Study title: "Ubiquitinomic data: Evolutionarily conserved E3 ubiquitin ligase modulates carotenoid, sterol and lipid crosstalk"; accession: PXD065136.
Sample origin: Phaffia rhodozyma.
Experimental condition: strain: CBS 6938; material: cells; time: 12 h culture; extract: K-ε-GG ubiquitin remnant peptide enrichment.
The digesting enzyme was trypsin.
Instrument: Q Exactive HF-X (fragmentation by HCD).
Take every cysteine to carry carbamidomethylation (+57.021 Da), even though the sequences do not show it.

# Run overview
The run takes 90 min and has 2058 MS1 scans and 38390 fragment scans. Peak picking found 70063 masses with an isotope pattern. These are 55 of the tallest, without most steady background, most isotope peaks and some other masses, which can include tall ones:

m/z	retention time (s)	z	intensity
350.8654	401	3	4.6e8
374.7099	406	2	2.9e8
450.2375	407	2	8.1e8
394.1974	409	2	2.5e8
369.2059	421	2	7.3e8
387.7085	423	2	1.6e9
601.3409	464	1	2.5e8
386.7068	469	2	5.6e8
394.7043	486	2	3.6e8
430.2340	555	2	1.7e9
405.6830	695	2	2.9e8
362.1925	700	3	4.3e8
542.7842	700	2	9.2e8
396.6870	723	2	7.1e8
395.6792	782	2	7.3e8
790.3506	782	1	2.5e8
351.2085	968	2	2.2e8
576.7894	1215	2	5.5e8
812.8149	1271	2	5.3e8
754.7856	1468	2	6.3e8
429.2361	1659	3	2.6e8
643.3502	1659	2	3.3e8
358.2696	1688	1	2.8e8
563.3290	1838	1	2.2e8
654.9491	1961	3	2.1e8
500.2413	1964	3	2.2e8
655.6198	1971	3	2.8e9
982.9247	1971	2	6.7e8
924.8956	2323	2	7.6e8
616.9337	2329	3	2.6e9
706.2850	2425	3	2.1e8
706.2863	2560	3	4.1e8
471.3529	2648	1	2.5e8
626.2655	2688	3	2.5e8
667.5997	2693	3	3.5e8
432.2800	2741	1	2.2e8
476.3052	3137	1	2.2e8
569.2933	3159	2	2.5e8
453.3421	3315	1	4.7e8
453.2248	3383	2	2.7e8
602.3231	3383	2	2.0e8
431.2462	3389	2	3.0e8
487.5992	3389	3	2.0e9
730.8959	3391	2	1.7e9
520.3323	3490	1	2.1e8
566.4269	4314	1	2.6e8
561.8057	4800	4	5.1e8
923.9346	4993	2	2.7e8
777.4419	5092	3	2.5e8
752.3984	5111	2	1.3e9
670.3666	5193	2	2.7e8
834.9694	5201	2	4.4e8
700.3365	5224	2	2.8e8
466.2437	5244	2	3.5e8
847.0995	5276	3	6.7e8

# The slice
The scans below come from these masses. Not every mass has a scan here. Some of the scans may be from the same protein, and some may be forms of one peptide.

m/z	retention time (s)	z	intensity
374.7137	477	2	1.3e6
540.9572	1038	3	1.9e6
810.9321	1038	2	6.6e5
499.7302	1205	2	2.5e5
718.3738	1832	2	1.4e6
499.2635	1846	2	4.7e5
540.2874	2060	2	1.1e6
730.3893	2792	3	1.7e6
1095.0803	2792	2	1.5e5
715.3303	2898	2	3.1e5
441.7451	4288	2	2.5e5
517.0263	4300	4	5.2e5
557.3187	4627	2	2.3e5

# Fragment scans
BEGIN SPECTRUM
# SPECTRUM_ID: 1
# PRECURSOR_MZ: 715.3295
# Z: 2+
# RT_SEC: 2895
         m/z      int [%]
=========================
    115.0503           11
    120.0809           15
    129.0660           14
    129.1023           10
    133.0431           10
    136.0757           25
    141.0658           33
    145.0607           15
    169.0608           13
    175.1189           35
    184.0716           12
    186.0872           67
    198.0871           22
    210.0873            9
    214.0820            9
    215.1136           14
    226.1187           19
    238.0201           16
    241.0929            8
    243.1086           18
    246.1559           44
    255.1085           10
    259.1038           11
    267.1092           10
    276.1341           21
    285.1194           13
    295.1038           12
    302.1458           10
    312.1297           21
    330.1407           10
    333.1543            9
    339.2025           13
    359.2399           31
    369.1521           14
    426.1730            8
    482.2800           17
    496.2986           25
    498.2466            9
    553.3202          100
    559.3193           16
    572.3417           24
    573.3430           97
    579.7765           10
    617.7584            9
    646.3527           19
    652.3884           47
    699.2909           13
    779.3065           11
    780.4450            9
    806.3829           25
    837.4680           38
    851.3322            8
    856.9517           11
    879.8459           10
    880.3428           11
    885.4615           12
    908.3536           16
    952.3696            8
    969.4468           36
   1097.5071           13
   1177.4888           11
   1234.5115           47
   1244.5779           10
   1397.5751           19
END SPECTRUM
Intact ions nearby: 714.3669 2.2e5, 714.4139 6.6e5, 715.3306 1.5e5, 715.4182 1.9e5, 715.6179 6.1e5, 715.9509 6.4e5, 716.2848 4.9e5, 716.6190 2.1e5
Peak labels:
ion	m/z
y1 +R	175.12
y5	559.32
y6 +S	646.35
y7 +C	806.38
y8 +Y	969.45
y9 +Q	1097.51
y10 +F	1244.58
b2 +GQ	186.09
b3 +F	333.15
b2-NH3	169.06
Imm-F	120.08
Imm-C(cam)	133.04
Imm-Y	136.08
Proposed peptide: GQFQYCSPSVTR (confident, 99%)

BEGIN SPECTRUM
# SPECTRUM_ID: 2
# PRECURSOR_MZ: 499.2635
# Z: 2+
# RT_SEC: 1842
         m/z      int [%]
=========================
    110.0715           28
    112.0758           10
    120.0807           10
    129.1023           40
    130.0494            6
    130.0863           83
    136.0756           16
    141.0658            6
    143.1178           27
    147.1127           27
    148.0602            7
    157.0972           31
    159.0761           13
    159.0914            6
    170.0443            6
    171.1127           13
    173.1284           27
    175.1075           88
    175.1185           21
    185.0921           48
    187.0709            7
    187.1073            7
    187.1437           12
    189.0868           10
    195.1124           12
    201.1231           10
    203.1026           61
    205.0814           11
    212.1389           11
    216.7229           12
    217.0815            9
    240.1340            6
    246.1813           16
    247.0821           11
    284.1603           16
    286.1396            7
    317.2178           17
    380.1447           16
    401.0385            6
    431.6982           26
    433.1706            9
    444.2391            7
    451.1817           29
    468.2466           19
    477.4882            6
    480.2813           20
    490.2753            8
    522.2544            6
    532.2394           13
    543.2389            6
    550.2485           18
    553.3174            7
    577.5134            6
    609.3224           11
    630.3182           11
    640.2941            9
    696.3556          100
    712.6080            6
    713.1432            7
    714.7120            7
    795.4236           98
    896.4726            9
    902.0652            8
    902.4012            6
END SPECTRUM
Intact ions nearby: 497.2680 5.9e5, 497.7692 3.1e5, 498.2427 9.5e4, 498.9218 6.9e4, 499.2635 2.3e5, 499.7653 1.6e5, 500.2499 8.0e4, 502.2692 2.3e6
Peak labels:
ion	m/z
y1 +K	147.11
y2 +V	246.18
y3 +A	317.22
y4 +Y	480.28
y5 +E	609.32
y6 +S	696.36
y7 +V	795.42
y8 +T	896.47
b2 +TT	203.10
y1-H2O	129.10
y1-NH3	130.09
b2-H2O	185.09
b3-H2O	284.16
a2	175.11
int AV-CO	143.12
int AV	171.11
int TV-CO	173.13
int VS	187.11
int SE-CO	189.09
int TV	201.12
int SE	217.08
int SEY	380.14
int SEYA	451.18
Imm-Y	136.08
Proposed peptide: TTVSEYAVK (confident, 99%)

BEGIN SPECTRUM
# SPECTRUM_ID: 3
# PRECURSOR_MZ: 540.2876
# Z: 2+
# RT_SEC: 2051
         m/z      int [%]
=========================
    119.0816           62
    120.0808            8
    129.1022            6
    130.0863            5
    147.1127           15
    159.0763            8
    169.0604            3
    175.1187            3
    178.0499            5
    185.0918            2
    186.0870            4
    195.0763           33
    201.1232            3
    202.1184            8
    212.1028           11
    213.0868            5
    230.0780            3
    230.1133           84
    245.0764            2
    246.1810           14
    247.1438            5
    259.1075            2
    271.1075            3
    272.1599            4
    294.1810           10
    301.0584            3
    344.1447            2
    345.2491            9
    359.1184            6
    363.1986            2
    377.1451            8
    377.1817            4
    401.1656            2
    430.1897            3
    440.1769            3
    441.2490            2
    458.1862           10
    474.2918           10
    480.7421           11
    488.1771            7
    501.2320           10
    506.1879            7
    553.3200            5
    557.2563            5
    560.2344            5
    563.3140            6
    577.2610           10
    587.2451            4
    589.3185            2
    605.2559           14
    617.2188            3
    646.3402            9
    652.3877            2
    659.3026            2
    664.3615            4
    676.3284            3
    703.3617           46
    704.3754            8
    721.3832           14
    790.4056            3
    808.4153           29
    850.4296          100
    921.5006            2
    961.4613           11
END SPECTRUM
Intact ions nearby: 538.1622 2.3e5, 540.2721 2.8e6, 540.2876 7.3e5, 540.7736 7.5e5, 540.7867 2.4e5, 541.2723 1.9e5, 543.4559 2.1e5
Peak labels:
ion	m/z
y1 +R	175.12
y3 +TS	363.20
y5 +SL	563.31
y6 +T	664.36
y7 +G	721.38
y8 +S	808.42
y9 +L	921.50
b2 +TG	159.08
b3 +L	272.16
y8-H2O	790.41
Proposed peptide: TGLSGTSLTSR (confident, 99%)
Probable co-eluting peptide: TQFGGDEVVK (2+, m/z 540.27): y1 147.11, b2 230.11, y2 246.18, y3 345.25, b3 377.18, y4 474.29, y5 589.32, y6 646.34, y7 703.36, y8 850.43

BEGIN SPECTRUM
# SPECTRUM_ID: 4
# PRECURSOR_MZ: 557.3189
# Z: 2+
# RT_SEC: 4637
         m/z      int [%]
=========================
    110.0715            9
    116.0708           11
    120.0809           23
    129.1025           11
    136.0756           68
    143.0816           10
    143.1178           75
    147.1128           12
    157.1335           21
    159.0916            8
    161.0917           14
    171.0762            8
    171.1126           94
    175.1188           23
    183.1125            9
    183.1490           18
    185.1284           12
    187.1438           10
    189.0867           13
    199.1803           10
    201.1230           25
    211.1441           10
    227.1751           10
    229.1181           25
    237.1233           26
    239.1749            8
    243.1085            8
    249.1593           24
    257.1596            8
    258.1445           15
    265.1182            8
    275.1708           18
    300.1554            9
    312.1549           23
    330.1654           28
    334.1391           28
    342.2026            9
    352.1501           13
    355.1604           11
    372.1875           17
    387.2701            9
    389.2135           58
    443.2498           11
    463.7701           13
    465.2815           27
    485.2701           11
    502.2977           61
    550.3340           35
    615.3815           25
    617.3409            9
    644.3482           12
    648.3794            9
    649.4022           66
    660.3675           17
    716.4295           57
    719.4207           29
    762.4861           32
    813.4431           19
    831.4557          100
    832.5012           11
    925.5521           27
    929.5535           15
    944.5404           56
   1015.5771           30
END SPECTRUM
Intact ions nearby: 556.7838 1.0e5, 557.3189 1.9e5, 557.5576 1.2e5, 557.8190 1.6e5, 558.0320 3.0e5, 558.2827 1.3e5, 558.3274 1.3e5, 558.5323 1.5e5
Peak labels:
ion	m/z
y1 +R	175.12
y3 +VI	387.27
y4 +Y	550.33
y5 +V	649.40
y6 +I	762.49
y7 +Y	925.55
b2 +ST	189.09
b3 +Y	352.15
b2-H2O	171.08
b3-H2O	334.14
a2	161.09
Imm-Y	136.08
Proposed peptide: STYIVYVIR (confident, 99%)

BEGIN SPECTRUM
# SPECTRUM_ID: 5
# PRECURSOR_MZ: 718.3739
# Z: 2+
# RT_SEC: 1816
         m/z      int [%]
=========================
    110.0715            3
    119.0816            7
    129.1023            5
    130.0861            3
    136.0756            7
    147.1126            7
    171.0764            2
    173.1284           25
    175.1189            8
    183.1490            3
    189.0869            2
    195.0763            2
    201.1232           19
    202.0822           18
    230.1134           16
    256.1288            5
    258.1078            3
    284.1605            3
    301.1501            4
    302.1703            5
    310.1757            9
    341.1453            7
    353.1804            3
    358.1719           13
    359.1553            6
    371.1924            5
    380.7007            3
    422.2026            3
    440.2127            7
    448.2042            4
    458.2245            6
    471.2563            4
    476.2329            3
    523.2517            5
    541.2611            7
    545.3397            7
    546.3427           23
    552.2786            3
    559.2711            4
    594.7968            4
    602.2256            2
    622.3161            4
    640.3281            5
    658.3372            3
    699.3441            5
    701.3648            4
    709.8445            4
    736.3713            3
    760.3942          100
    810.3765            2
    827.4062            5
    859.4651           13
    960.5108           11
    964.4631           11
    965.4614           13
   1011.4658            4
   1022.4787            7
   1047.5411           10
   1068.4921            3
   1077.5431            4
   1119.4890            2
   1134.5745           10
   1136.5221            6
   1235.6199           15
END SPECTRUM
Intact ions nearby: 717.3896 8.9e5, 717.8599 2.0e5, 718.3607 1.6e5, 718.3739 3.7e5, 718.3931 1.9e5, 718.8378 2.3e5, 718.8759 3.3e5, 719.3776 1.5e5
Peak labels:
ion	m/z
y1 +R	175.12
y8	760.39
y8++	380.70
y9 +V	859.47
y10 +T	960.51
y11 +S	1047.54
y12 +S	1134.57
y13 +T	1235.62
b2 +TV	201.12
b3 +T	302.17
b5 +SS	476.23
b3-H2O	284.16
b4-H2O	371.19
b5-H2O	458.22
b6-H2O	559.27
b7-H2O	658.34
a2	173.13
int TS-H2O	171.08
int TS	189.09
int SAA	230.11
int PSA	256.13
Proposed peptide: TVTSSTVPSAATSAR (confident, 99%)
Probable co-eluting peptide: SNVNGPETNDVYK (2+, m/z 718.84): y1 147.11, b2 202.08, b3 301.15, y2 310.18, y8 965.46, y9 1022.48, y10 1136.52

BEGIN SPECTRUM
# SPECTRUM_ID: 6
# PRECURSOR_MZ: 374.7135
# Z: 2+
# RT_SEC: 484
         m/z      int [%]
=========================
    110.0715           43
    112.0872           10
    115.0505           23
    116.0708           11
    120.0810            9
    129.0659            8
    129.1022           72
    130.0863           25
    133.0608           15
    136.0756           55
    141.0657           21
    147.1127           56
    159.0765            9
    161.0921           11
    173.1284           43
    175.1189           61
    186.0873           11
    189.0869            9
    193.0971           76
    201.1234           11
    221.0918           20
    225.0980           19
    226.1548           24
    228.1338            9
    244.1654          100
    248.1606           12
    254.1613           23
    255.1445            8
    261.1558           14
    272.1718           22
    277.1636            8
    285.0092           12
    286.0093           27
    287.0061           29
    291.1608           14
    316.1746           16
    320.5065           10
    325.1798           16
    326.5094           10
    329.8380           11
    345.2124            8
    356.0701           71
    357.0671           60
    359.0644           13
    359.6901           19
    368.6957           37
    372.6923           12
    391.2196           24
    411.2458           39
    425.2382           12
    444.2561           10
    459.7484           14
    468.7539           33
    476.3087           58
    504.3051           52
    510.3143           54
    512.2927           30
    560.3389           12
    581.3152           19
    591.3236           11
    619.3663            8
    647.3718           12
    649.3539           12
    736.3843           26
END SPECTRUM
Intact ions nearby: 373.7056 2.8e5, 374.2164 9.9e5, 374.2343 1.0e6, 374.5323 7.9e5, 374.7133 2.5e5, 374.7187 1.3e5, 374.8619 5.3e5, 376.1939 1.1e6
Peak labels:
ion	m/z
y1 +K	147.11
y2 +T	248.16
y5 +AQL	560.34
y6 +S	647.37
b2 +TS	189.09
y1-H2O	129.10
y1-NH3	130.09
a2	161.09
Proposed peptide: TSAQLTK (probable, 90%)

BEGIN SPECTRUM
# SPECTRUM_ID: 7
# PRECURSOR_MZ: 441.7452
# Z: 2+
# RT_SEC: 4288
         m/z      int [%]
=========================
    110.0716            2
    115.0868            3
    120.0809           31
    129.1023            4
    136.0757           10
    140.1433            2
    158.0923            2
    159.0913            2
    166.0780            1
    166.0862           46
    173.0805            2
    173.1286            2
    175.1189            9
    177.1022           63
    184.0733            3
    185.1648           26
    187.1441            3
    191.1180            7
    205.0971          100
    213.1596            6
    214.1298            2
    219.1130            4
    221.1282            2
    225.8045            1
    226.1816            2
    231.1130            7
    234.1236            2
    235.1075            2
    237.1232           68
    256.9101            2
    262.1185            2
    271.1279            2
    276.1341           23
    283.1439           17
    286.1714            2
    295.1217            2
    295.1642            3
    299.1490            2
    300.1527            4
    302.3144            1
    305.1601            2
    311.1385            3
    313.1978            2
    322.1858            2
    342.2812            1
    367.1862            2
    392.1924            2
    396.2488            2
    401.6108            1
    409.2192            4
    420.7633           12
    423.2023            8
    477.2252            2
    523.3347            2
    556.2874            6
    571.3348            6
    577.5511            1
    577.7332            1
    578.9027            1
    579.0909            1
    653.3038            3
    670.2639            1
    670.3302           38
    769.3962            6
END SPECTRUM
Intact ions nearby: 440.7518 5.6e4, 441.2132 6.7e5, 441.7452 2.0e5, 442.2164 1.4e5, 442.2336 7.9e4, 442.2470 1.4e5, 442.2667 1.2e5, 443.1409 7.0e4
Peak labels:
ion	m/z
y1 +R	175.12
y2 +F	322.19
y3 +S	409.22
y4 +F	556.29
y5 +N	670.33
y6 +V	769.40
b2 +LV	213.16
y1-NH3	158.09
y2-NH3	305.16
y3-NH3	392.19
y5-NH3	653.30
a2	185.16
Imm-F	120.08
Proposed peptide: LVNFSFR (confident, 99%)

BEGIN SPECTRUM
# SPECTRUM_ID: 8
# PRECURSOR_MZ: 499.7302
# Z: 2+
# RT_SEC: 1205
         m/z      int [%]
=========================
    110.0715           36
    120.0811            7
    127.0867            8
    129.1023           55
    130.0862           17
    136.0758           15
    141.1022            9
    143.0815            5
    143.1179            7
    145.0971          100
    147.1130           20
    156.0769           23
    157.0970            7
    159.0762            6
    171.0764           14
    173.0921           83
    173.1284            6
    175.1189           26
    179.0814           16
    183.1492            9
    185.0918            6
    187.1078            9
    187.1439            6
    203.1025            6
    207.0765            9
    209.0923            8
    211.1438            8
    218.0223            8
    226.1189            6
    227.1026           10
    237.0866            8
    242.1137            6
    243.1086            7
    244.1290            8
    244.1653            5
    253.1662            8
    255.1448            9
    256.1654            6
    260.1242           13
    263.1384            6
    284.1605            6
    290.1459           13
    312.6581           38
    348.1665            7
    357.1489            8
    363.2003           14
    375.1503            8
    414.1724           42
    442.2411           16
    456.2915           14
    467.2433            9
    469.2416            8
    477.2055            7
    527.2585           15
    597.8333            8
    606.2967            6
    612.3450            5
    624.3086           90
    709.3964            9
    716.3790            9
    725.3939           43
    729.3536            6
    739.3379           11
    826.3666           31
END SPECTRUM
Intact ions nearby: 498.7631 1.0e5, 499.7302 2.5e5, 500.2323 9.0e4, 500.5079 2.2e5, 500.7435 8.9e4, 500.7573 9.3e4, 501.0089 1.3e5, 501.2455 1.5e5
Peak labels:
ion	m/z
y1 +H	156.08
y2 +S	243.11
y4 +GG	357.15
y5 +G	414.17
y6 +L	527.26
y7 +P	624.31
y7++	312.66
y8 +D	739.34
y9 +S	826.37
b2 +TA	173.09
b3 +S	260.12
b4 +D	375.15
y7-H2O	606.30
b3-H2O	242.11
a2	145.10
int AS	159.08
int PL-CO	183.15
int PL	211.14
int PLGGGS	469.24
Imm-H	110.07
Proposed peptide: TASDPLGGGSH (confident, 99%)

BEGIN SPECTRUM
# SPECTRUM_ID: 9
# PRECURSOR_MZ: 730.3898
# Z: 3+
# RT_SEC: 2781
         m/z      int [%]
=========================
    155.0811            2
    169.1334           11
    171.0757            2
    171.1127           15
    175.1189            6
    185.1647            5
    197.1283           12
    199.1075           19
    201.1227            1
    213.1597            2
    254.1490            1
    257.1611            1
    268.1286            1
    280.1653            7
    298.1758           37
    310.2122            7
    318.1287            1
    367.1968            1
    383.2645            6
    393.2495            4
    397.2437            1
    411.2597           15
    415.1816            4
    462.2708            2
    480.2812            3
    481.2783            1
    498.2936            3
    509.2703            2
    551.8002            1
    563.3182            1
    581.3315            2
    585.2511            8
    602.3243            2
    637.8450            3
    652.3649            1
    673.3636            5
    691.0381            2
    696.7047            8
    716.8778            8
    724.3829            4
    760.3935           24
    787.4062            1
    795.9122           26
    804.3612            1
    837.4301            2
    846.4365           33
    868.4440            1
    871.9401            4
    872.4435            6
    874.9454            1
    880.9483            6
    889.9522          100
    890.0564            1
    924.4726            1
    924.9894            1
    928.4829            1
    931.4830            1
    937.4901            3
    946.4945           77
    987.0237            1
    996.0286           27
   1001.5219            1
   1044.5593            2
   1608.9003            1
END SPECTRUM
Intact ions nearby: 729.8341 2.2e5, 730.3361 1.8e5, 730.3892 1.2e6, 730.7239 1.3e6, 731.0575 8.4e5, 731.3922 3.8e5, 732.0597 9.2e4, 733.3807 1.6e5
Peak labels:
ion	m/z
y1 +R	175.12
y10	946.49
y11++ +R	551.80
y12++ +T	602.32
y13++ +A	637.85
y14++ +A	673.36
y15++ +S	716.88
y16++ +S	760.39
y17++ +A	795.91
y18++ +T	846.44
y19++ +S	889.95
y21++ +VL	996.03
y22++ +P	1044.56
y22+++	696.70
b2 +TP	199.11
b3 +V	298.18
b4 +L	411.26
b5 +S	498.29
y2-NH3	257.16
y10-H2O	928.48
y17-NH3++	787.41
y18-H2O++	837.43
y19-H2O++	880.95
y20-H2O++	937.49
y21-H2O++	987.02
b3-H2O	280.17
b4-H2O	393.25
b5-H2O	480.28
b6-H2O	581.33
b7-H2O	652.36
a2	171.11
a4	383.26
prec-H2O+++	724.38
int PV-CO	169.13
int VL-CO	185.16
int PV	197.13
int LS	201.12
int VL	213.16
int PVL	310.21
int PVLS	397.24
Proposed peptide: TPVLSTASSAATRPSASTSAAVR (confident, 99%)

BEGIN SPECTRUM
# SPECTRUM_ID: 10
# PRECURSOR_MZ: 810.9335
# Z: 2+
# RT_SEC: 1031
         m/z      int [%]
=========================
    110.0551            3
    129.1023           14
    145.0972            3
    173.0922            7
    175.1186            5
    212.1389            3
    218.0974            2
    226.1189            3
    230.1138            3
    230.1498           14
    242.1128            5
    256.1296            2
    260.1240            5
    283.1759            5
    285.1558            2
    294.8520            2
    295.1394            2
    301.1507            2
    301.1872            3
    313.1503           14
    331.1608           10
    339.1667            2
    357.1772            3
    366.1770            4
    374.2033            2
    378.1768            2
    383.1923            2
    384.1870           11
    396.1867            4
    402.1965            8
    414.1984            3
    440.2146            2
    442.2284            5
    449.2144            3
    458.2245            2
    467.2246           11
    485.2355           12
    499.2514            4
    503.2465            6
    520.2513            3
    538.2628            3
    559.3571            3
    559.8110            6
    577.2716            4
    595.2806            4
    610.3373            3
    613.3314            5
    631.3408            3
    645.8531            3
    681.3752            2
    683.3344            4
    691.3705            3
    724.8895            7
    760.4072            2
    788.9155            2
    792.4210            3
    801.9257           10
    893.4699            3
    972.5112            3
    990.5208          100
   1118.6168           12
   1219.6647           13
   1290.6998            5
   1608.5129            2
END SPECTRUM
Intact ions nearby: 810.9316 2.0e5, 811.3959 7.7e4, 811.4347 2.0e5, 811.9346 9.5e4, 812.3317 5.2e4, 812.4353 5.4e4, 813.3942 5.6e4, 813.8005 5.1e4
Peak labels:
ion	m/z
y1 +R	175.12
y7	691.37
y8 +T	792.42
y9 +T	893.47
y10 +P	990.52
y11 +K	1118.62
y11++	559.81
y12 +T	1219.66
y12++	610.34
y13 +A	1290.70
y13++	645.85
y14++ +A	681.38
y15++ +S	724.89
y16++ +A	760.41
b2 +TA	173.09
b3 +S	260.12
b4 +A	331.16
b5 +A	402.20
b6 +T	503.25
b7 +K	631.34
y10-H2O	972.51
b3-H2O	242.11
b4-H2O	313.15
b5-H2O	384.19
b6-H2O	485.24
b7-H2O	613.33
a2	145.10
a5	374.20
prec-H2O++	801.93
int TK-H2O	212.14
int ASA	230.11
int TK	230.15
int ATK-H2O	283.18
int ASAA	301.15
int ATK	301.19
int PTTSA	458.22
Proposed peptide: TASAATKPTTSATSAVR (confident, 99%)

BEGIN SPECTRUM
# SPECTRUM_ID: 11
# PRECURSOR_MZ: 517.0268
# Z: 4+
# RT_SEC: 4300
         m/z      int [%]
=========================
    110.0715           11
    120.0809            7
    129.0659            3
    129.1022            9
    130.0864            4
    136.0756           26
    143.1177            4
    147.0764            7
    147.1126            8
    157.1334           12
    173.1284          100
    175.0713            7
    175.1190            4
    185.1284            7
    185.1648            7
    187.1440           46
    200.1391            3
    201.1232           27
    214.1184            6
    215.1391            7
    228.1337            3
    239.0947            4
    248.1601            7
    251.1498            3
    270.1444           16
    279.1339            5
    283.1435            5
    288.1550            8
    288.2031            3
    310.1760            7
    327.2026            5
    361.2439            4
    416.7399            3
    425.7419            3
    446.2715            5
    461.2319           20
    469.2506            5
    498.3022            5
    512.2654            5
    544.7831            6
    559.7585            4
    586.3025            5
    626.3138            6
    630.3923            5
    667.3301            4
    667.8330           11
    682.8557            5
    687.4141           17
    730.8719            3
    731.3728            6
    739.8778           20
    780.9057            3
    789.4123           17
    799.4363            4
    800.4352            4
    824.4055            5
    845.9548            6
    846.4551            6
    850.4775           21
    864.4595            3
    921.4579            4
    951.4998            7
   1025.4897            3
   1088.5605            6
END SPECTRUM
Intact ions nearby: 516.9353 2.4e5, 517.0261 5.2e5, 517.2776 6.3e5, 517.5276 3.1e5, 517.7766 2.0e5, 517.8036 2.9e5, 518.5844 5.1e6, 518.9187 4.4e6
Peak labels:
ion	m/z
y1 +K	147.11
y2 +T	248.16
y3 +I	361.24
y4 +H	498.30
y7 +TQH	864.46
y8 +S	951.50
y9 +H	1088.56
y9++	544.78
y10++ +Y	626.31
y11++ +L	682.86
y12++ +N	739.88
y13++ +V	789.41
y14++ +L	845.95
b2 +SL	201.12
b3 +S	288.16
y1-H2O	129.10
y1-NH3	130.09
y7-H2O	846.46
y12-H2O++	730.87
y13-NH3++	780.91
b3-H2O	270.14
a2	173.13
int SS-CO	147.08
int SS	175.07
int IT-CO	187.14
int NL-CO	200.14
int VN	214.12
int IT	215.14
int NL	228.13
int HI	251.15
int LVN	327.20
Imm-H	110.07
Imm-Y	136.08
y12-H2O++ isotope	731.37
Proposed peptide: SLSSLVNLYHSTQHHITK (confident, 99%)
Probable co-eluting peptide: ALYGLATGLR (2+, m/z 517.80): y1 175.12, b2 185.13, y2 288.20, y4 446.27, y6 630.39, y7 687.41, y8 850.48

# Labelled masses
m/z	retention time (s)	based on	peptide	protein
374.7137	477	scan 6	TSAQLTK	M protein repeat protein (A0A0F7SW18)
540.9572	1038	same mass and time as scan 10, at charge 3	TASAATKPTTSATSAVR	M protein repeat protein (A0A0F7SW18)
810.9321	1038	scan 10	TASAATKPTTSATSAVR	M protein repeat protein (A0A0F7SW18)
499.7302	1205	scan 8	TASDPLGGGSH	Membrane coat complex Retromer, subunit VPS5/SNX1, Sorting nexins, and related PX domain-containing proteins (A0A0F7SG02)
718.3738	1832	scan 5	TVTSSTVPSAATSAR	M protein repeat protein (A0A0F7SW18)
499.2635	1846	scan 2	TTVSEYAVK	Membrane coat complex Retromer, subunit VPS5/SNX1, Sorting nexins, and related PX domain-containing proteins (A0A0F7SG02)
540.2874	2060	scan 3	TGLSGTSLTSR	M protein repeat protein (A0A0F7SW18)
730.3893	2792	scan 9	TPVLSTASSAATRPSASTSAAVR	M protein repeat protein (A0A0F7SW18)
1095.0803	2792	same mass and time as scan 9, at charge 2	TPVLSTASSAATRPSASTSAAVR	M protein repeat protein (A0A0F7SW18)
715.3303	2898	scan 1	GQFQYCSPSVTR	White collar 1 protein (A0A0F7SES9)
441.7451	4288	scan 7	LVNFSFR	White collar 1 protein (A0A0F7SES9)
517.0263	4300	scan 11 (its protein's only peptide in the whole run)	SLSSLVNLYHSTQHHITK	Uncharacterized protein (A0A0F7SJ11) (rests on one peptide)
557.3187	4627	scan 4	STYIVYVIR	Membrane coat complex Retromer, subunit VPS5/SNX1, Sorting nexins, and related PX domain-containing proteins (A0A0F7SG02)

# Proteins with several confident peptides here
- Scans 1 and 7: 2 peptides of White collar 1 protein (A0A0F7SES9, Phaffia rhodozyma). These scans cover residues 562-573 and 618-624 of its 1118 residues.
- Scans 2, 4 and 8: 3 peptides of Membrane coat complex Retromer, subunit VPS5/SNX1, Sorting nexins, and related PX domain-containing proteins (A0A0F7SG02, Phaffia rhodozyma). These scans cover residues 117-125, 161-169 and 623-633 of its 633 residues.
- Scans 3, 5, 6, 9 and 10: 5 peptides of M protein repeat protein (A0A0F7SW18, Phaffia rhodozyma). These scans cover residues 209-231, 251-267, 315-329, 365-375 and 933-939 of its 1112 residues.